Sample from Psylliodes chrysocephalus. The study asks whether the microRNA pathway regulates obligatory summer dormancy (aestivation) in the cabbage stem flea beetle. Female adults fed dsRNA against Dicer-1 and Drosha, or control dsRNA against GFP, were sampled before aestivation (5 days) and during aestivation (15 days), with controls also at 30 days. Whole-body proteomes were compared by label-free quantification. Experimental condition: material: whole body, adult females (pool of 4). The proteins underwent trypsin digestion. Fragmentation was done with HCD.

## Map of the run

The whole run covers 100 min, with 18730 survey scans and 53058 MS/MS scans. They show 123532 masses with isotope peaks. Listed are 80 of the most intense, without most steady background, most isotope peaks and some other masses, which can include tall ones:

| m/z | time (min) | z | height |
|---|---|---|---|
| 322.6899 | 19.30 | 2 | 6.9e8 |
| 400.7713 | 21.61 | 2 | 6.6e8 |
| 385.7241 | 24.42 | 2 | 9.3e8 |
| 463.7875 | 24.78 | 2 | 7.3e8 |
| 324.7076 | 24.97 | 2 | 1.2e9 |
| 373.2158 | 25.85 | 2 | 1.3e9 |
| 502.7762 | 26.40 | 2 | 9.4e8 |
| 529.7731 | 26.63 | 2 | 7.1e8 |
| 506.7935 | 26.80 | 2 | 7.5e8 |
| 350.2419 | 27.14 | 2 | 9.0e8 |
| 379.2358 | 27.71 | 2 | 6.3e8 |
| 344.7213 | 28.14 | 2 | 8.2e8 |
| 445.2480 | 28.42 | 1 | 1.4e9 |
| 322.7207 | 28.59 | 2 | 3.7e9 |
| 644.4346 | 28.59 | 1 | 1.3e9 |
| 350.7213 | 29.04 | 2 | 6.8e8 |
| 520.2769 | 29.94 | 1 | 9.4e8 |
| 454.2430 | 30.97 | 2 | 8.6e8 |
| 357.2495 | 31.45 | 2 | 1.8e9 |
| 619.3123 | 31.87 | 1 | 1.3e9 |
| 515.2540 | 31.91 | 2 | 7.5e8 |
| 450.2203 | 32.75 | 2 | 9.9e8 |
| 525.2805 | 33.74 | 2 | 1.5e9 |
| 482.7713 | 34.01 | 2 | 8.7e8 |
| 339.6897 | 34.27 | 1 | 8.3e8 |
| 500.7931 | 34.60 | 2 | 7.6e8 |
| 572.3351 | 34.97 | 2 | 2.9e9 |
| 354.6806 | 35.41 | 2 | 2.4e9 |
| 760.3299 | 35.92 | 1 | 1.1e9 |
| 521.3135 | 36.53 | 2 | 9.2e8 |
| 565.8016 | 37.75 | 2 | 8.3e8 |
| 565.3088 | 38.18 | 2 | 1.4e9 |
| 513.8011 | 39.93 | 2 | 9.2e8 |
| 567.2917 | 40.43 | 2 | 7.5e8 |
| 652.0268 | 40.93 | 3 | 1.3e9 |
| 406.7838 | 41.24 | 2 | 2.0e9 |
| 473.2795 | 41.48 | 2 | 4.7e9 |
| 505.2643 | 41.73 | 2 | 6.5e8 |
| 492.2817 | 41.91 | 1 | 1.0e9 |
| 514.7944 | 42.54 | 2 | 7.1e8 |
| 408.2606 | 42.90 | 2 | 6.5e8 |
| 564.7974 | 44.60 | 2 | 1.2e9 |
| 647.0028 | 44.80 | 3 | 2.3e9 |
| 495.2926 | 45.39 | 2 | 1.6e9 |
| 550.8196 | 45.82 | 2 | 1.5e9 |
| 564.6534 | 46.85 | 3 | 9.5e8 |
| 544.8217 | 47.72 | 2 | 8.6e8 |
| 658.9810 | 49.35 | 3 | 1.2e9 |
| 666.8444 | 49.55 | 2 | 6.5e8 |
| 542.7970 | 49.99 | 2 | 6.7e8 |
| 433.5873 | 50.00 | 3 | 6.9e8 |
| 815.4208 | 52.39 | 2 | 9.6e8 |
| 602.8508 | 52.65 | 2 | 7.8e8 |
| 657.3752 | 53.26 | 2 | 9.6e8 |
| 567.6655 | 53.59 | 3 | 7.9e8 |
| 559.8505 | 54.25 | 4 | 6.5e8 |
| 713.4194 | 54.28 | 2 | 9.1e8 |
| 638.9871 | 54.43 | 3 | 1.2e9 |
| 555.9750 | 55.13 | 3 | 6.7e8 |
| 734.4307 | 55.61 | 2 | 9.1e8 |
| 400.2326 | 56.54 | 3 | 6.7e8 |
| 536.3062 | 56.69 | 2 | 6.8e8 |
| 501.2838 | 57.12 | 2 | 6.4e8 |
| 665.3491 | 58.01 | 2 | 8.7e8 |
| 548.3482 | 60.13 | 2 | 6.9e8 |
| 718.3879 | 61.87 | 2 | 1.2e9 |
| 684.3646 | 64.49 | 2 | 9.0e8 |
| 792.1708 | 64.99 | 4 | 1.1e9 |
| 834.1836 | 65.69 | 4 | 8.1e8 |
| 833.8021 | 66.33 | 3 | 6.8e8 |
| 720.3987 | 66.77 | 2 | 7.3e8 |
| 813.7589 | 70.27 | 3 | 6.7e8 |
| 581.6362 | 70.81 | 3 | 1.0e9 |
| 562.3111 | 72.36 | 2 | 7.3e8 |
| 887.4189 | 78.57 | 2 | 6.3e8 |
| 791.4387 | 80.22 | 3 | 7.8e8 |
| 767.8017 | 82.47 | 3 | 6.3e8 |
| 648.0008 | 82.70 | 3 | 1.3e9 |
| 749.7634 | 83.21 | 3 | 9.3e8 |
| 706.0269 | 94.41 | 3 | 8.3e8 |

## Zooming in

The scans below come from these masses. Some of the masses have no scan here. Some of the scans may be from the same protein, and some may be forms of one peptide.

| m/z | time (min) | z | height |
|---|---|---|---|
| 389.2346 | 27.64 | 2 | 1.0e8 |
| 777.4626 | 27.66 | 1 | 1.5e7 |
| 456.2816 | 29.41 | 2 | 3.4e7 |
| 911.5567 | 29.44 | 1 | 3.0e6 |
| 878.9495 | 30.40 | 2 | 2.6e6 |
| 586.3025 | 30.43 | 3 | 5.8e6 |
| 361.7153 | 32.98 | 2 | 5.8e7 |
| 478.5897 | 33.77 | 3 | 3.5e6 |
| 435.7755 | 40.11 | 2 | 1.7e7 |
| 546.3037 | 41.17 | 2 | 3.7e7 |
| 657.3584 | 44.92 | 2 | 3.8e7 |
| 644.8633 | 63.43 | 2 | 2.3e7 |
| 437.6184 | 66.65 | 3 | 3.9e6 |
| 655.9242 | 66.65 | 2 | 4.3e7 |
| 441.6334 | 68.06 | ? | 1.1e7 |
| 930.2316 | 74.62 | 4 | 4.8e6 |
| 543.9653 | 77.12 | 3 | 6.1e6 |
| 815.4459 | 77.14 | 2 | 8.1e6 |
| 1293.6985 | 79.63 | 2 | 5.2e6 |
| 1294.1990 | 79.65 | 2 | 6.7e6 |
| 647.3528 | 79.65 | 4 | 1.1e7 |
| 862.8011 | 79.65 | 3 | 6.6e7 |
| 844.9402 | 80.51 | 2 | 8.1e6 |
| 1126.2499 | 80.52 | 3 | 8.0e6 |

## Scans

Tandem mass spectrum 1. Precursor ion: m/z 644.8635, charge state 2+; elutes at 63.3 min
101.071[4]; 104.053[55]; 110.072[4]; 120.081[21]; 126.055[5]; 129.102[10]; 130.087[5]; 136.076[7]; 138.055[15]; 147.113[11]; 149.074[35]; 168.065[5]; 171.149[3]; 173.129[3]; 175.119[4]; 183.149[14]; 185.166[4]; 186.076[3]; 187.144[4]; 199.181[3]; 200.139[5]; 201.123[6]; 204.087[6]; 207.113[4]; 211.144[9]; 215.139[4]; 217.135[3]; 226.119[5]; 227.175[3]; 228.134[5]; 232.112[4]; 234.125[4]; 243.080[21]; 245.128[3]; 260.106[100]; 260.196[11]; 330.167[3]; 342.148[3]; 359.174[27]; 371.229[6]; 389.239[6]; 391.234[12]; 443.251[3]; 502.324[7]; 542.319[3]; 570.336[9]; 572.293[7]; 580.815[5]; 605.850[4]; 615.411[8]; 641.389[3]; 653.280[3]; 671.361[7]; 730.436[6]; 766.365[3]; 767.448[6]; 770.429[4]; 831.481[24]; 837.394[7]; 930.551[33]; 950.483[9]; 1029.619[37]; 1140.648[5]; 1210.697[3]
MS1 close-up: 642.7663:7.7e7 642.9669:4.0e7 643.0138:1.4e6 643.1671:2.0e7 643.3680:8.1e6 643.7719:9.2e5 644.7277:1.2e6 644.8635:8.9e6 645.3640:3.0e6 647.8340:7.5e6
Candidate sequences:
* MQVVTDLLEIK (prob. 99%)
Protein: Uncharacterized protein (PSYICH_LOCUS4384, A0A9P0CR35)
Ion assignments: 260.106 = b2; 104.053 = immonium M; 1029.619 = y9; 930.551 = y8; 359.174 = b3; 831.481 = y7; 243.080 = b2-17; 147.113 = y1; 260.196 = y2; 129.102 = y1-18; 570.336 = y10-18(2+); 615.411 = y5; 502.324 = y4; 730.436 = y6; 389.239 = y3; 201.123 = VT internal; 371.229 = y3-18; 1140.648 = y10-17; 130.087 = y1-17; 200.139 = QV-28 internal; 228.134 = QV internal; 232.112 = a2; 101.071 = immonium Q; 199.181 = LL-28 internal; 330.167 = TDL internal; 443.251 = TDLL internal; 227.175 = LL internal; 342.148 = b3-17; 173.129 = VT-28 internal

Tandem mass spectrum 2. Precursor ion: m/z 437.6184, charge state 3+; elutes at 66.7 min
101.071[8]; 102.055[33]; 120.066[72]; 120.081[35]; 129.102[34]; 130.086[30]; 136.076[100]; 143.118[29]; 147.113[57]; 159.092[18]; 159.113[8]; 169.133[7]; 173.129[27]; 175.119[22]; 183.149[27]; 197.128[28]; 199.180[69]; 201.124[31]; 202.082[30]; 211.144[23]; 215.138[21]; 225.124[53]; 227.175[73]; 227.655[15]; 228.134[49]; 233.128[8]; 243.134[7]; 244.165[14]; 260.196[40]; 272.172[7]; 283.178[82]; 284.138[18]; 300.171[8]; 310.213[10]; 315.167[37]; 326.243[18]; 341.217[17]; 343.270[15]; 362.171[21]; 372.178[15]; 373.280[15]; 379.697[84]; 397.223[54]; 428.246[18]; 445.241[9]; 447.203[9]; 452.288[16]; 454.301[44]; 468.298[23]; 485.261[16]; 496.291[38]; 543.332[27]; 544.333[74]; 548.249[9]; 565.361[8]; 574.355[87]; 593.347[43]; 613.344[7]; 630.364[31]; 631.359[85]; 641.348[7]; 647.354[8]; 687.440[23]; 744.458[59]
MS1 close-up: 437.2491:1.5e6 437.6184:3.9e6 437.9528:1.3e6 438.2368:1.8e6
Candidate sequences:
* IIVQIGISNILK (prob. 99%)
Protein: Uncharacterized protein (PSYICH_LOCUS4384, A0A9P0CR35)
Ion assignments: 574.355 = y5; 227.175 = b2; 199.180 = a2; 744.458 = y7; 147.113 = y1; 454.301 = b4; 260.196 = y2; 315.167 = ISN internal; 129.102 = y1-18; 130.086 = y1-17; 687.440 = y6; 326.243 = b3; 341.217 = IVQ internal; 373.280 = y3; 244.165 = y4(2+); 101.071 = immonium Q

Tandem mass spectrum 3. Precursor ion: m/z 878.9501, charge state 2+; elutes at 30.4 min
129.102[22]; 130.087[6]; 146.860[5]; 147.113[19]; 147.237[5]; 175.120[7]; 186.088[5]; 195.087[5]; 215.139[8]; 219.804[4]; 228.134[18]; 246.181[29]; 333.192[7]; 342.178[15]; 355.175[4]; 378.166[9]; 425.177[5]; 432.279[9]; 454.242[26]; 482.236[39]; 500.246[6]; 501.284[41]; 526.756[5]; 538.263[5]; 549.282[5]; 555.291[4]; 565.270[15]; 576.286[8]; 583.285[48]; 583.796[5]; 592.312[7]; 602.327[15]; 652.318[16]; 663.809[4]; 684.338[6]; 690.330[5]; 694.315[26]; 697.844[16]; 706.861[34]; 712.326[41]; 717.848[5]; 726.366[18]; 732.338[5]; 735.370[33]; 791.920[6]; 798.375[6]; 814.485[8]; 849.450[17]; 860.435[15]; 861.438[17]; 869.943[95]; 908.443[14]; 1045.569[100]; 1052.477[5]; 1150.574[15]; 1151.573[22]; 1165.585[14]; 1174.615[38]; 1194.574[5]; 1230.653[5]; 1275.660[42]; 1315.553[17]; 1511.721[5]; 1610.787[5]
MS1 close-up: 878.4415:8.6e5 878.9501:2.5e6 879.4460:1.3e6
Candidate sequences:
* SSIGHTEPVSGLC(cam)SVVK (prob. 99%)
Protein: Uncharacterized protein (PSYICH_LOCUS4384, A0A9P0CR35)
Ion assignments: 1045.569 = y10; 869.943 = precursor-18(2+); 583.285 = b6; 1275.660 = y12; 712.326 = b7; 482.236 = b5; 1174.615 = y11; 706.861 = y13(2+); 735.370 = y14(2+); 246.181 = y2; 694.315 = b7-18; 454.242 = a5; 129.102 = y1-18; 147.113 = y1; 726.366 = y14-18(2+); 849.450 = y8; 565.270 = b6-18; 908.443 = b9; 1165.585 = b12; 432.279 = y4; 592.312 = y5; 791.920 = y15(2+); 130.087 = y1-17; 1511.721 = b15; 1610.787 = b16; 425.177 = GHTE internal; 526.756 = b11(2+); 195.087 = GH internal; 555.291 = a6

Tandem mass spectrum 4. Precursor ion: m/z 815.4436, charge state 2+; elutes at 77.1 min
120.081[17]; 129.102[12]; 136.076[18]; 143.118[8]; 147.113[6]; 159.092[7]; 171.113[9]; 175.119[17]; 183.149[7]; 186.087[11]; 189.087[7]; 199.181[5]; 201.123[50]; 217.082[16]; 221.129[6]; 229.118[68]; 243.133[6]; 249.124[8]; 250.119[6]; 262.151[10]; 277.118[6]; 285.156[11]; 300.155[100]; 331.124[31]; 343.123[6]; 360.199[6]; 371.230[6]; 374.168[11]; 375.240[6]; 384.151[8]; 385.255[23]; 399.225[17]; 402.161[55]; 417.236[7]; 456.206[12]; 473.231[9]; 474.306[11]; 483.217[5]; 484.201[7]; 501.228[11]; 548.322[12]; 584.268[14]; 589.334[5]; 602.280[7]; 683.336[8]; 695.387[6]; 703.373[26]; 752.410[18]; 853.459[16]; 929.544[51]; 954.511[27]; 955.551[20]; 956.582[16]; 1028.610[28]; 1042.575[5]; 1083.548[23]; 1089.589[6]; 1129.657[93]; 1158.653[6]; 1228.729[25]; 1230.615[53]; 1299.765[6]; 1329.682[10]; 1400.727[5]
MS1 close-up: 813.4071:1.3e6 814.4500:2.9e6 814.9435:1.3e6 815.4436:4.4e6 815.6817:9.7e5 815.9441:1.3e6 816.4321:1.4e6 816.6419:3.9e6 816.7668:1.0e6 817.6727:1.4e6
Candidate sequences:
* SENAVTVLLNDVISR (prob. 99%)
Protein: Uncharacterized protein (PSYICH_LOCUS4384, A0A9P0CR35)
Ion assignments: 1129.657 = y10; 402.161 = b4; 929.544 = y8; 331.124 = b3; 1028.610 = y9; 703.373 = y6; 1228.729 = y11; 175.119 = y1; 217.082 = b2; 584.268 = b6-18; 474.306 = y4; 374.168 = a4; 501.228 = b5; 285.156 = NAV internal; 262.151 = y2; 384.151 = b4-18; 683.336 = b7-18; 189.087 = a2; 602.280 = b6; 484.201 = b5-17; 1299.765 = y12; 371.230 = AVTV internal; 483.217 = b5-18; 589.334 = y5

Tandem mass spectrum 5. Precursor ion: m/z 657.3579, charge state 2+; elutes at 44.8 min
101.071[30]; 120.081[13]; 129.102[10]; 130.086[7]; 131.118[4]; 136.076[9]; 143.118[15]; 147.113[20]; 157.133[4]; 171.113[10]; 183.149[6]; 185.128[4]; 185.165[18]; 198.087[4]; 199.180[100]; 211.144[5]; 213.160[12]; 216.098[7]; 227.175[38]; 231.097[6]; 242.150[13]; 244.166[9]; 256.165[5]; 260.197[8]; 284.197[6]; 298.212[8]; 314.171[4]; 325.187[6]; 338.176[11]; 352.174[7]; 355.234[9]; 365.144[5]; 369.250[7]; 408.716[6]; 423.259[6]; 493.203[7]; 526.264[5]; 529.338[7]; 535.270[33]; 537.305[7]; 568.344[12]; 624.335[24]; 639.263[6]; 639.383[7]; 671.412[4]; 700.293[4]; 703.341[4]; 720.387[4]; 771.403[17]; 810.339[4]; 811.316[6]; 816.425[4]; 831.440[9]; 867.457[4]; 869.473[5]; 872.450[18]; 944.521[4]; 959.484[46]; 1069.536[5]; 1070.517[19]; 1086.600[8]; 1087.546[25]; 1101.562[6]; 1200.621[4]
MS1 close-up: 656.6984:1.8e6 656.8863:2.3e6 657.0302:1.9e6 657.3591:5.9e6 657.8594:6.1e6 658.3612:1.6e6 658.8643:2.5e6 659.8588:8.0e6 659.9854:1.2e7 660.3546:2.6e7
Candidate sequences:
* LLQSTFSNYIK (prob. 99%)
Protein: Uncharacterized protein (PSYICH_LOCUS4384, A0A9P0CR35)
Ion assignments: 199.180 = a2; 959.484 = y8; 227.175 = b2; 535.270 = y9-18(2+); 101.071 = immonium Q; 1087.546 = y9; 624.335 = y5; 147.113 = y1; 1070.517 = y9-17; 872.450 = y7; 771.403 = y6; 120.081 = immonium F; 242.150 = LQ internal; 129.102 = y1-18; 136.076 = immonium Y; 355.234 = b3; 260.197 = y2; 130.086 = y1-17; 216.098 = QS internal; 537.305 = y4; 423.259 = y3; 1069.536 = y9-18; 365.144 = SNY internal; 198.087 = QS-18 internal; 1200.621 = y10

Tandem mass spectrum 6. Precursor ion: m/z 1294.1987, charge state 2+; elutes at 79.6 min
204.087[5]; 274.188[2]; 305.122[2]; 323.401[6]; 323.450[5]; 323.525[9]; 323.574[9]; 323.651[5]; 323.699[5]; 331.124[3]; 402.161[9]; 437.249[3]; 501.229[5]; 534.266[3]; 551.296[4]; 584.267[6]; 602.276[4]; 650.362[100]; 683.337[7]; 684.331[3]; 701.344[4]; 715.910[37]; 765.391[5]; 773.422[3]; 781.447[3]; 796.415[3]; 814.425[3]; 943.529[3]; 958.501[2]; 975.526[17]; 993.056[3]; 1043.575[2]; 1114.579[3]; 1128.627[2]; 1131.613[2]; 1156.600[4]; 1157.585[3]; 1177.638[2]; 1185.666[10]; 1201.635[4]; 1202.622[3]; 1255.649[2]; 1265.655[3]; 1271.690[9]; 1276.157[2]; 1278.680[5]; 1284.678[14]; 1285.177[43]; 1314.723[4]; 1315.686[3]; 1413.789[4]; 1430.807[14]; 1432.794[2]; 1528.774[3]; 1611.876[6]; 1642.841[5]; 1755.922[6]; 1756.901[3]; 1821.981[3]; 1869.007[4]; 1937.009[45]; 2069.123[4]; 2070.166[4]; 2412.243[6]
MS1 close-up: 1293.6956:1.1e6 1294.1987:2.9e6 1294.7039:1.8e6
Candidate sequences:
* SENAVTVLLNDVISRPLDVNYVR picked at isotope +1 (prob. 99%)
Protein: Uncharacterized protein (PSYICH_LOCUS4384, A0A9P0CR35)
Ion assignments: 650.362 = y5; 1937.009 = b18; 1285.177 = precursor-17(2+); 715.910 = y12(2+); 975.526 = y8; 1430.807 = y12; 1284.678 = precursor-18(2+); 1185.666 = y21(2+); 402.161 = b4; 683.337 = b7-18; 1611.876 = b15; 584.267 = b6-18; 2412.243 = b22; 1755.922 = y15-17; 765.391 = y6; 501.229 = b5; 1642.841 = y14-17; 1201.635 = y10-17; 1156.600 = b11; 1869.007 = y16-17; 551.296 = y4; 602.276 = b6; 2069.123 = y18-17; 1314.723 = y11-17; 1413.789 = y12-17; 701.344 = b7; 684.331 = b7-17; 814.425 = b8; 943.529 = y16(2+); 796.415 = b8-18; 534.266 = y4-17; 773.422 = y13(2+); 331.124 = b3; 1821.981 = b17; 993.056 = y17(2+); 437.249 = y3; 1114.579 = y9-17; 1043.575 = y18(2+); 1128.627 = y20(2+); 1131.613 = y9; 274.188 = y2; 958.501 = y8-17; 1255.649 = b12

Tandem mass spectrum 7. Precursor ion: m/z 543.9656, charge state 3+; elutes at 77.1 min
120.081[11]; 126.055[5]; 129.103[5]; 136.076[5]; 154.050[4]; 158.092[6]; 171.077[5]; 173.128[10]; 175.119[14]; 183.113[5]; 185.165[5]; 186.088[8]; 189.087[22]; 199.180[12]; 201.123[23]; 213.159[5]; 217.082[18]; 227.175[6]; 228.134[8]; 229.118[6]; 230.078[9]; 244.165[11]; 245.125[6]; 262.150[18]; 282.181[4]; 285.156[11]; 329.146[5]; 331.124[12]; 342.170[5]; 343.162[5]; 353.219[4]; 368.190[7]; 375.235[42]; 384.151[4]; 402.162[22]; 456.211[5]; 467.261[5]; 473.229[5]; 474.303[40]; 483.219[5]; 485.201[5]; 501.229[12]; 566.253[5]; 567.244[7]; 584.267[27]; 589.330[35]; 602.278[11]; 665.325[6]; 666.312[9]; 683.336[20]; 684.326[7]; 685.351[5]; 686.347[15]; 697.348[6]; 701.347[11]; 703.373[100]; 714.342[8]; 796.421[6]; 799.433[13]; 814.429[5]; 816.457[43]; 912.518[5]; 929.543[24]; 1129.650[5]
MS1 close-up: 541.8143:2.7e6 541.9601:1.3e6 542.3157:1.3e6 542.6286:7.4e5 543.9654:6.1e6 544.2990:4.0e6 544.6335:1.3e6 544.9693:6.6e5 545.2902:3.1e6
The same neutral mass as scan 4, at another charge and at about the same time. Shared peaks include that scan's b6, y1, y2, y4, y5, y6, y8 and y10.
Candidate sequences:
* SENAVTVLLNDVISR (prob. 99%)
Protein: Uncharacterized protein (PSYICH_LOCUS4384, A0A9P0CR35)
Ion assignments: 703.373 = y6; 816.457 = y7; 375.235 = y3; 474.303 = y4; 589.330 = y5; 584.267 = b6-18; 929.543 = y8; 201.123 = VT internal; 189.087 = a2; 402.162 = b4; 683.336 = b7-18; 217.082 = b2; 262.150 = y2; 686.347 = y6-17; 175.119 = y1; 799.433 = y7-17; 501.229 = b5; 199.180 = LL-28 internal; 331.124 = b3; 602.278 = b6; 701.347 = b7; 285.156 = NAV internal; 173.128 = VT-28 internal; 230.078 = ND internal; 186.088 = NA internal; 228.134 = LN internal; 684.326 = b7-17; 158.092 = y1-17; 227.175 = LL internal; 245.125 = y2-17; 796.421 = b8-18; 343.162 = LND internal; 814.429 = b8; 183.113 = VT-18 internal; 1129.650 = y10; 185.165 = VL-28 internal; 213.159 = VL internal; 912.518 = y8-17; 329.146 = NDV internal; 483.219 = b5-18; 384.151 = b4-18

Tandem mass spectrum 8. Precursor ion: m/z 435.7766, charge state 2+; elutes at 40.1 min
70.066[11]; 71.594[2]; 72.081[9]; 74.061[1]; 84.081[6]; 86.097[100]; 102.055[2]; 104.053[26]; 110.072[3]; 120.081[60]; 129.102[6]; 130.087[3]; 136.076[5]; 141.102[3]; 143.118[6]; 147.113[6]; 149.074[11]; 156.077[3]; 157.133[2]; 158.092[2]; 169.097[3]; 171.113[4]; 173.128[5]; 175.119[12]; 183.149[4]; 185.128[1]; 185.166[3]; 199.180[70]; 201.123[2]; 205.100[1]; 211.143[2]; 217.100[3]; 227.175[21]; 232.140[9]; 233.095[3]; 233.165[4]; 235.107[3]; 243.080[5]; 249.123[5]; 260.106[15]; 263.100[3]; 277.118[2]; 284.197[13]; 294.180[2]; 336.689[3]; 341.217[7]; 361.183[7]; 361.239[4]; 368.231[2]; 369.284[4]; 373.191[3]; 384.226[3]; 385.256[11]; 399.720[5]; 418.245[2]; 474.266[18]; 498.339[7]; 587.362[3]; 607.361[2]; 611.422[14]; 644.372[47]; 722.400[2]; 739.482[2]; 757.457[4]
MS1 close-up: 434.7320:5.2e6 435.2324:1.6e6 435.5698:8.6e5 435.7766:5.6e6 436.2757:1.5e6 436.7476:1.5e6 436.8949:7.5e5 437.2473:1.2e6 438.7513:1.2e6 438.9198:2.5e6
Candidate sequences:
* LLGIIEGR (prob. 90%)
Protein: Uncharacterized protein (PSYICH_LOCUS4384, A0A9P0CR35)
Ion assignments: 86.097 = immonium L/I; 199.180 = a2; 644.372 = y6; 227.175 = b2; 474.266 = y4; 284.197 = b3; 175.119 = y1; 232.140 = y2; 361.183 = y3; 143.118 = LG-28 internal; 757.457 = y7; 171.113 = LG internal; 158.092 = y1-17; 102.055 = immonium E; 294.180 = y5(2+)

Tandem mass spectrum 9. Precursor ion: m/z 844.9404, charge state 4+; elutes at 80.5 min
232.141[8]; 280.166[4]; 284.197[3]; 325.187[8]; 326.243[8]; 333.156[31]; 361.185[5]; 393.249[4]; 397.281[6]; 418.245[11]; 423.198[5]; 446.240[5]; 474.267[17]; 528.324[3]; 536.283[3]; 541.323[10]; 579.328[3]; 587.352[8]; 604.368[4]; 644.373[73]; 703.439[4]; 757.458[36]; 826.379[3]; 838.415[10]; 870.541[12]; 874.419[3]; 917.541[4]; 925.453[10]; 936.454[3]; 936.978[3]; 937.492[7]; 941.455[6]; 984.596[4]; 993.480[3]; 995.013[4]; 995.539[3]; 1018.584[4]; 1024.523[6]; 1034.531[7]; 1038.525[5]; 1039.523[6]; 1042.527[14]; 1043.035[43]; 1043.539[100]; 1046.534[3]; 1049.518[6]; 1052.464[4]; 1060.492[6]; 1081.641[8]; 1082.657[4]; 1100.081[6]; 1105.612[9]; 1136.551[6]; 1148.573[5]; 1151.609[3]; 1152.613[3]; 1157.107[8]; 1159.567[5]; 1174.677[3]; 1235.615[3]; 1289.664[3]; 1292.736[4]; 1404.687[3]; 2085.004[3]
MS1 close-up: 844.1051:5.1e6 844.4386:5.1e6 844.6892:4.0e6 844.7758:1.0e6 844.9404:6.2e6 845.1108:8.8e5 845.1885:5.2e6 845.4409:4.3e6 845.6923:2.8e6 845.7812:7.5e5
Candidate sequences:
* VLLAMEC(cam)GWVSPNIHYNVPNPNLLGIIEGR picked at isotope +1 (prob. 90%)
Protein: Uncharacterized protein (PSYICH_LOCUS4384, A0A9P0CR35)
Ion assignments: 644.373 = y6; 757.458 = y7; 474.267 = y4; 870.541 = y8; 541.323 = y10(2+); 1081.641 = y10; 326.243 = b3; 232.141 = y2; 325.187 = PNI internal; 587.352 = y5; 397.281 = b4; 1100.081 = y20-18(2+); 1060.492 = b9; 1159.567 = b10; 361.185 = y3; 423.198 = PNPN internal; 984.596 = y9; 1292.736 = y12; 874.419 = b8; 536.283 = PNPNL internal; 284.197 = LLG internal; 528.324 = b5

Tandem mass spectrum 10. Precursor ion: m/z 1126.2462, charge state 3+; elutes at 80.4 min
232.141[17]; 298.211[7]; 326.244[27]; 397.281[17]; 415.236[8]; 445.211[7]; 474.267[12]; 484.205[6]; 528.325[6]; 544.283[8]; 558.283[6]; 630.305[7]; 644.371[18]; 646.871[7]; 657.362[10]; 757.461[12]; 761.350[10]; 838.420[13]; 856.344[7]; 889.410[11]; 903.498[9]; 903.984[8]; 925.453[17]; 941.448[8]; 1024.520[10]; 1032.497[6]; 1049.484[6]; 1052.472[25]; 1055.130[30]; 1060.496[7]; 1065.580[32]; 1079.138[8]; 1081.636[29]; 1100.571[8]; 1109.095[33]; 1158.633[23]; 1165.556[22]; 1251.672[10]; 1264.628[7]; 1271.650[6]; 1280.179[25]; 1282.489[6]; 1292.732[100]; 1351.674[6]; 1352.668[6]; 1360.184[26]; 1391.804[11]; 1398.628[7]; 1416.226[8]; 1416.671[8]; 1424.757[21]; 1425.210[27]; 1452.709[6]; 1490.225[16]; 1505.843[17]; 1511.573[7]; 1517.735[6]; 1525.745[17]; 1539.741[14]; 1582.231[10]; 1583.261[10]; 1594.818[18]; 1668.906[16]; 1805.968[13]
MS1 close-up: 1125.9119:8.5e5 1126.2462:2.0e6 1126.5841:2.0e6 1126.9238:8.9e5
Candidate sequences:
* VLLAMEC(cam)GWVSPNIHYNVPNPNLLGIIEGR picked at isotope +1 (prob. 99%)
Protein: Uncharacterized protein (PSYICH_LOCUS4384, A0A9P0CR35)
Ion assignments: 1292.732 = y12; 1109.095 = y20(2+); 1065.580 = y19(2+); 1081.636 = y10; 326.244 = b3; 1360.184 = y24(2+); 1280.179 = y23(2+); 1158.633 = y21(2+); 644.371 = y6; 397.281 = b4; 1505.843 = y14; 232.141 = y2; 1525.745 = y27(2+); 1668.906 = y15; 1490.225 = y26(2+); 1805.968 = y16; 757.461 = y7; 474.267 = y4; 1391.804 = y13; 1251.672 = y22(2+); 657.362 = b6; 903.498 = y16(2+); 1100.571 = y20-17(2+); 1060.496 = b9; 298.211 = LLA internal; 646.871 = y12(2+); 445.211 = LAME internal; 528.325 = b5; 1032.497 = a9; 1271.650 = y23-17(2+); 1351.674 = y24-17(2+)

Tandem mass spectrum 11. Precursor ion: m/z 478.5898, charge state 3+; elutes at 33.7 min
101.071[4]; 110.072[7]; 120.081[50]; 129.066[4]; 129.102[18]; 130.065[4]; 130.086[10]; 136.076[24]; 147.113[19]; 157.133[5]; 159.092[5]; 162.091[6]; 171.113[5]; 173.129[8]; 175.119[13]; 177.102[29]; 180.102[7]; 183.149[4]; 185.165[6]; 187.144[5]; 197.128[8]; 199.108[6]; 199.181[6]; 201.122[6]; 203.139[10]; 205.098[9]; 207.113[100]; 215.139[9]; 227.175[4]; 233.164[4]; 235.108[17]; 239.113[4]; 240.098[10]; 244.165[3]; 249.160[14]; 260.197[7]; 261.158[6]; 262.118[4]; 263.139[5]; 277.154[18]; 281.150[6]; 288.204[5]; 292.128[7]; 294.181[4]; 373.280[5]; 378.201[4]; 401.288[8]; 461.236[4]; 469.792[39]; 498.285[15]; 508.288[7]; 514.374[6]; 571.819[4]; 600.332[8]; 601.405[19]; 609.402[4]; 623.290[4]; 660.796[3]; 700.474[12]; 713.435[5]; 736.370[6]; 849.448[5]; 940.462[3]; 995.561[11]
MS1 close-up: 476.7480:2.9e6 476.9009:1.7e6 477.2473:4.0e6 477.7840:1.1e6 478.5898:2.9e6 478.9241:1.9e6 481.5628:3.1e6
Candidate sequences:
* SFGFGGSNAHVIIK (prob. 99%)
Protein: Uncharacterized protein (PSYICH_LOCUS4384, A0A9P0CR35)
Ion assignments: 207.113 = a2; 120.081 = immonium F; 147.113 = y1; 129.102 = y1-18; 235.108 = b2; 498.285 = y10(2+); 995.561 = y10; 130.086 = y1-17; 600.332 = y12(2+); 110.072 = immonium H; 260.197 = y2; 292.128 = b3; 373.280 = y3; 187.144 = y3(2+); 571.819 = y11(2+); 262.118 = GFG internal; 609.402 = y5

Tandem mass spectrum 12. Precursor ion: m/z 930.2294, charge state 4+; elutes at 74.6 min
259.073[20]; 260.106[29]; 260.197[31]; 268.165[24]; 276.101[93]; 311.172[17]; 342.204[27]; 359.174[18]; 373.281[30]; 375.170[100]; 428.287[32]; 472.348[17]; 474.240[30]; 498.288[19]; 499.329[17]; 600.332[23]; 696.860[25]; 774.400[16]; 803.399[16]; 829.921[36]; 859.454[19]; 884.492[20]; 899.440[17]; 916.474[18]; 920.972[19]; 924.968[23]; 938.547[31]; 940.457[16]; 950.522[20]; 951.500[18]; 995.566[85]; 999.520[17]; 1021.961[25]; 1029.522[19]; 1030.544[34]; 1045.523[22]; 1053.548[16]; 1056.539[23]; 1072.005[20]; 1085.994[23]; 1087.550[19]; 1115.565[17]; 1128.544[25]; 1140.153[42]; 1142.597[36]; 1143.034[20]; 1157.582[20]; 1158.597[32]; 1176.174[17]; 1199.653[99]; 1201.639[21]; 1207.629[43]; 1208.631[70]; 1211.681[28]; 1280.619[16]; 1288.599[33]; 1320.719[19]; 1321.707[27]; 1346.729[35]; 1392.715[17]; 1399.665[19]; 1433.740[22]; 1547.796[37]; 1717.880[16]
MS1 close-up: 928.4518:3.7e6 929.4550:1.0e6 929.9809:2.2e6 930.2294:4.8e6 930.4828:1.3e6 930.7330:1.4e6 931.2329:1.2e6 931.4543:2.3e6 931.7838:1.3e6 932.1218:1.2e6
Candidate sequences:
* M(ox)QVVTDLLEIKEENPIMGINSFGFGGSNAHVIIK picked at isotope +1 (prob. 65%)
* M(ox)QVVTDLLEIKEEN(deam)PIMGINSFGFGGSNAHVIIK (prob. 30%)
A deamidated peptide is hard to tell from a heavier isotope of the unmodified one.
Protein: Uncharacterized protein (PSYICH_LOCUS4384, A0A9P0CR35)
Ion assignments (best match): 375.170 = b3; 1199.653 = y12; 276.101 = b2; 995.566 = y10; 1547.796 = y15; 1142.597 = b20(2+); 829.921 = b14(2+); 1346.729 = y13; 1158.597 = b10; 260.197 = y2; 938.547 = y9; 373.281 = y3; 474.240 = b4; 342.204 = DLL internal; 600.332 = y12(2+); 924.968 = y18(2+); 1433.740 = y14; 1045.523 = b9; 259.073 = b2-17; 498.288 = y10(2+); 859.454 = y17(2+); 916.474 = b8; 899.440 = b8-17; 1115.565 = b31(3+); 1392.715 = y26-17(2+); 311.172 = b3-64; 472.348 = y4; 803.399 = b7; 1717.880 = y17; 774.400 = y15(2+)

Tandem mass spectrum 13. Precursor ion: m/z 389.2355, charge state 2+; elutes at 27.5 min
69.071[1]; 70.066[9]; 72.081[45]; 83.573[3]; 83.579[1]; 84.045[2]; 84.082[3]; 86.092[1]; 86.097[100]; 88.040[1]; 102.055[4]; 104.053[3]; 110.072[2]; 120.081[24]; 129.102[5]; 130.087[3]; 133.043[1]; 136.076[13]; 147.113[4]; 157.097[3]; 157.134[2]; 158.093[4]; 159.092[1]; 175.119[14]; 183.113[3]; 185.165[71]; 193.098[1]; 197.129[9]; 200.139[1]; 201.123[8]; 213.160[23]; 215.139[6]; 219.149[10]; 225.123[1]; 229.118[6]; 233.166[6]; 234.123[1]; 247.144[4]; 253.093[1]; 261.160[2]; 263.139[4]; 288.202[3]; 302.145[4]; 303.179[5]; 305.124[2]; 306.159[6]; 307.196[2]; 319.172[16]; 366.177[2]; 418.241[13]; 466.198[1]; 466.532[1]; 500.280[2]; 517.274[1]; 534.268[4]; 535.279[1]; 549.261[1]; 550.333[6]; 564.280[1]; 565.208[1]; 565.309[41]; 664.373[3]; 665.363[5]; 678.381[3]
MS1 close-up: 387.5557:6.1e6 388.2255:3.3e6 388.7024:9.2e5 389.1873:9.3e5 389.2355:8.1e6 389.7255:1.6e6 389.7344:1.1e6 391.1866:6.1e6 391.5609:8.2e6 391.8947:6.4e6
Candidate sequences:
* LVFVSGR (prob. 99%)
Protein: Uncharacterized protein (PSYICH_LOCUS4384, A0A9P0CR35)
Ion assignments: 86.097 = immonium L/I; 185.165 = a2; 72.081 = immonium V; 565.309 = y5; 120.081 = immonium F; 213.160 = b2; 319.172 = y3; 175.119 = y1; 418.241 = y4; 219.149 = VF-28 internal; 247.144 = VF internal; 302.145 = y3-17; 158.093 = y1-17; 664.373 = y6

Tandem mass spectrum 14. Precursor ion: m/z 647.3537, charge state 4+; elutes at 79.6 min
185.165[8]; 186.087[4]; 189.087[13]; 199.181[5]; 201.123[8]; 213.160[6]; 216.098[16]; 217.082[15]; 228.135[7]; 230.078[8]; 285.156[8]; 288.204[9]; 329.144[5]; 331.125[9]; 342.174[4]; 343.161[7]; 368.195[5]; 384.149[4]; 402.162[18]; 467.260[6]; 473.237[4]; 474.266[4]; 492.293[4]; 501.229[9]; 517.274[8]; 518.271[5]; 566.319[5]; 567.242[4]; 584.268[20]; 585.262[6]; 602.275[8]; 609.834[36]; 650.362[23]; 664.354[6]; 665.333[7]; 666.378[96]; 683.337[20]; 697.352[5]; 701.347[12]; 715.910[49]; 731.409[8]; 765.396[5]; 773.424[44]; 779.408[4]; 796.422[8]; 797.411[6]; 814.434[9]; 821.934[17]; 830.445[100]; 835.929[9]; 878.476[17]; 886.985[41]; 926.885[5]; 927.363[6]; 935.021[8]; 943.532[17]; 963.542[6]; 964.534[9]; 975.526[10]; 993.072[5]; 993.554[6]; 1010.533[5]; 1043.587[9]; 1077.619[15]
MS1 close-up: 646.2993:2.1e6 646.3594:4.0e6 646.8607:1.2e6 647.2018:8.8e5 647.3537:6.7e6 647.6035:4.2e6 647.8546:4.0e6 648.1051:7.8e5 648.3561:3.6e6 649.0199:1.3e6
Relative to scan 7, the neutral mass is about 956.51 Da heavier. Recurring here: scan 7's b2, b3, b4, b5, b6, b7 and b8.
Candidate sequences:
* SENAVTVLLNDVISRPLDVNYVR (prob. 99%)
Protein: Uncharacterized protein (PSYICH_LOCUS4384, A0A9P0CR35)
Ion assignments: 830.445 = y14(2+); 666.378 = y11(2+); 715.910 = y12(2+); 773.424 = y13(2+); 886.985 = y15(2+); 609.834 = y10(2+); 650.362 = y5; 683.337 = b7-18; 584.268 = b6-18; 402.162 = b4; 821.934 = y14-17(2+); 943.532 = y16(2+); 878.476 = y7; 217.082 = b2; 189.087 = a2; 701.347 = b7; 975.526 = y8; 501.229 = b5; 1043.587 = y18(2+); 814.434 = b8; 331.125 = b3; 185.165 = VL-28 internal; 285.156 = NAV internal; 796.422 = b8-18; 935.021 = y16-17(2+); 201.123 = VT internal; 602.275 = b6; 230.078 = ND internal; 228.135 = LN internal; 343.161 = LND internal; 213.160 = VL internal; 797.411 = b8-17; 993.072 = y17(2+); 329.144 = NDV internal; 765.396 = y6; 566.319 = y9(2+); 186.087 = NA internal; 384.149 = b4-18; 473.237 = a5

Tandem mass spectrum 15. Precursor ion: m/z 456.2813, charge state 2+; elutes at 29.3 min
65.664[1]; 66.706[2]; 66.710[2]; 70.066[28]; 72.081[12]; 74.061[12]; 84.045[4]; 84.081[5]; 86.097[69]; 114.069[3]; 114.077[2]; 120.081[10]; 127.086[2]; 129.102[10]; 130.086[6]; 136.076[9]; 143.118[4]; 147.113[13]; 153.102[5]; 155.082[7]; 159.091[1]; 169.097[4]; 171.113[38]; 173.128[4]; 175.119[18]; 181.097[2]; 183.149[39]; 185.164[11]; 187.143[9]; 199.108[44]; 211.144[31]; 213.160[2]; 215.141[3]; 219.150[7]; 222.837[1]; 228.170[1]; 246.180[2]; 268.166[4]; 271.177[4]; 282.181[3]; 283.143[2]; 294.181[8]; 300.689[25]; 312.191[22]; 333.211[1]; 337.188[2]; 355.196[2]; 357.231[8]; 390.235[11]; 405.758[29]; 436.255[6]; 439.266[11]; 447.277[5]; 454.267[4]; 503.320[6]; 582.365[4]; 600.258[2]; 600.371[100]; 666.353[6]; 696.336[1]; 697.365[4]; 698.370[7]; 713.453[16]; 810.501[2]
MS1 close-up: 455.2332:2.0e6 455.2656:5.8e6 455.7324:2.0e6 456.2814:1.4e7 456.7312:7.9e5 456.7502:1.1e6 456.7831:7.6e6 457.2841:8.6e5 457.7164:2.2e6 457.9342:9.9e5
Candidate sequences:
* TPLPIGSVK (prob. 99%)
Protein: Uncharacterized protein (PSYICH_LOCUS4384, A0A9P0CR35)
Ion assignments: 600.371 = y6; 86.097 = immonium L/I; 199.108 = b2; 183.149 = PL-28 internal; 171.113 = a2; 211.144 = PL internal; 405.758 = y8(2+); 70.066 = immonium P; 300.689 = y6(2+); 312.191 = b3; 713.453 = y7; 147.113 = y1; 74.061 = a1; 72.081 = immonium V; 390.235 = y4; 129.102 = y1-18; 357.231 = y7(2+); 294.181 = b3-18; 503.320 = y5; 130.086 = y1-17; 84.081 = immonium K-17; 447.277 = precursor-18(2+); 582.365 = y6-18; 268.166 = PIG internal; 454.267 = PIGSV internal; 810.501 = y8; 181.097 = b2-18; 355.196 = PIGS internal; 246.180 = y2; 333.211 = y3; 228.170 = y2-18

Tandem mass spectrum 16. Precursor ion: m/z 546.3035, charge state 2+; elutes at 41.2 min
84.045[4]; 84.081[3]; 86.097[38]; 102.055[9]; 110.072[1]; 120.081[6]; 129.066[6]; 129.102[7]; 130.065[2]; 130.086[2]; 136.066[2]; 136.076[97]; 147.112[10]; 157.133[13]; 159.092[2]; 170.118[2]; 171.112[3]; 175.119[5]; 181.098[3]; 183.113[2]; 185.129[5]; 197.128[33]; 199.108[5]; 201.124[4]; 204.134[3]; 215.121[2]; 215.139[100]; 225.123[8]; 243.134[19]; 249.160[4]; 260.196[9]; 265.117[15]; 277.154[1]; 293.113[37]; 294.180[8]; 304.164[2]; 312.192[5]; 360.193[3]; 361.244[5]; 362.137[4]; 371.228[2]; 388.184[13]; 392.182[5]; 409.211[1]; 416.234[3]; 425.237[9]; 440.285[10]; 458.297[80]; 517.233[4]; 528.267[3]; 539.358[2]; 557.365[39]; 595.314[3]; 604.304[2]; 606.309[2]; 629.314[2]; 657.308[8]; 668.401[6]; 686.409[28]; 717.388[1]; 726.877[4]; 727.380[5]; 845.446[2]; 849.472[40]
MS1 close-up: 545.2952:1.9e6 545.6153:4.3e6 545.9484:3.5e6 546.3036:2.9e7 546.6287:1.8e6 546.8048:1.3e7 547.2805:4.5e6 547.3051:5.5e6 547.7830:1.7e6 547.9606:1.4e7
Candidate sequences:
* EIYEVPTLK (prob. 99%)
Protein: Uncharacterized protein (PSYICH_LOCUS4384, A0A9P0CR35)
Ion assignments: 215.139 = a2; 136.076 = immonium Y; 458.297 = y4; 849.472 = y7; 557.365 = y5; 86.097 = immonium L/I; 293.113 = YE internal; 197.128 = VP internal; 686.409 = y6; 243.134 = b2; 265.117 = YE-28 internal; 388.184 = b3-18; 147.112 = y1; 440.285 = y4-18; 260.196 = y2; 425.237 = y7(2+); 102.055 = a1; 225.123 = b2-18; 294.180 = PTL-18 internal; 129.102 = y1-18; 668.401 = y6-18; 392.182 = YEV internal; 199.108 = PT internal; 361.244 = y3; 312.192 = PTL internal; 517.233 = b4-18; 84.045 = immonium E-18; 249.160 = IY-28 internal; 181.098 = PT-18 internal; 416.234 = y7-18(2+); 171.112 = PT-28 internal; 84.081 = immonium K-17; 130.086 = y1-17; 539.358 = y5-18; 277.154 = IY internal

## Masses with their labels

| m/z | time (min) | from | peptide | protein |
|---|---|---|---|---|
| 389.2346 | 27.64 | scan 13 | LVFVSGR | Uncharacterized protein (A0A9P0CR35) |
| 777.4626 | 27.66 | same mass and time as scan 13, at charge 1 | LVFVSGR | Uncharacterized protein (A0A9P0CR35) |
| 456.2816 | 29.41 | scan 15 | TPLPIGSVK | Uncharacterized protein (A0A9P0CR35) |
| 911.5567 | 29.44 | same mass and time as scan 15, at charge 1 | TPLPIGSVK | Uncharacterized protein (A0A9P0CR35) |
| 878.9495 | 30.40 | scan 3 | SSIGHTEPVSGLC(cam)SVVK | Uncharacterized protein (A0A9P0CR35) |
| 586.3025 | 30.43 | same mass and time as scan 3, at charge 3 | SSIGHTEPVSGLC(cam)SVVK | Uncharacterized protein (A0A9P0CR35) |
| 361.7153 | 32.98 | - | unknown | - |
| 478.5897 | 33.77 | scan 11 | SFGFGGSNAHVIIK | Uncharacterized protein (A0A9P0CR35) |
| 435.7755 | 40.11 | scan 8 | LLGIIEGR | Uncharacterized protein (A0A9P0CR35) |
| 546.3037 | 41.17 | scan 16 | EIYEVPTLK | Uncharacterized protein (A0A9P0CR35) |
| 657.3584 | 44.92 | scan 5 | LLQSTFSNYIK | Uncharacterized protein (A0A9P0CR35) |
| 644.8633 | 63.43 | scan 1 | MQVVTDLLEIK | Uncharacterized protein (A0A9P0CR35) |
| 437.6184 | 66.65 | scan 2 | IIVQIGISNILK | Uncharacterized protein (A0A9P0CR35) |
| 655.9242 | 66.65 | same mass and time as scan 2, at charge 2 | IIVQIGISNILK | Uncharacterized protein (A0A9P0CR35) |
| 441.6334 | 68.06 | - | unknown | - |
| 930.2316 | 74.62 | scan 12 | M(ox)QVVTDLLEIKEENPIMGINSFGFGGSNAHVIIK picked at isotope +1 (uncertain) | Uncharacterized protein (A0A9P0CR35) |
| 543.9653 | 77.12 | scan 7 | SENAVTVLLNDVISR | Uncharacterized protein (A0A9P0CR35) |
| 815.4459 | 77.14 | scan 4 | SENAVTVLLNDVISR | Uncharacterized protein (A0A9P0CR35) |
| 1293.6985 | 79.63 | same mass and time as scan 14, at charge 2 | SENAVTVLLNDVISRPLDVNYVR | Uncharacterized protein (A0A9P0CR35) |
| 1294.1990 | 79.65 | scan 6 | SENAVTVLLNDVISRPLDVNYVR picked at isotope +1 | Uncharacterized protein (A0A9P0CR35) |
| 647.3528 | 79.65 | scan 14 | SENAVTVLLNDVISRPLDVNYVR | Uncharacterized protein (A0A9P0CR35) |
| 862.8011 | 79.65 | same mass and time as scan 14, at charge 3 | SENAVTVLLNDVISRPLDVNYVR | Uncharacterized protein (A0A9P0CR35) |
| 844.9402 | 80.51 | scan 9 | VLLAMEC(cam)GWVSPNIHYNVPNPNLLGIIEGR picked at isotope +1 | Uncharacterized protein (A0A9P0CR35) |
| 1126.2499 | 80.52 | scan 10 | VLLAMEC(cam)GWVSPNIHYNVPNPNLLGIIEGR picked at isotope +1 | Uncharacterized protein (A0A9P0CR35) |

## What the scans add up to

- Scans 1, 2, 3, 4, 5, 6, 7, 8, 9, 10, 11, 12, 13, 14, 15 and 16: 13 peptides of Uncharacterized protein (PSYICH_LOCUS4384, A0A9P0CR35). These scans cover residues 339-428, 445-485, 504-512 and 578-589 of its 2276 residues.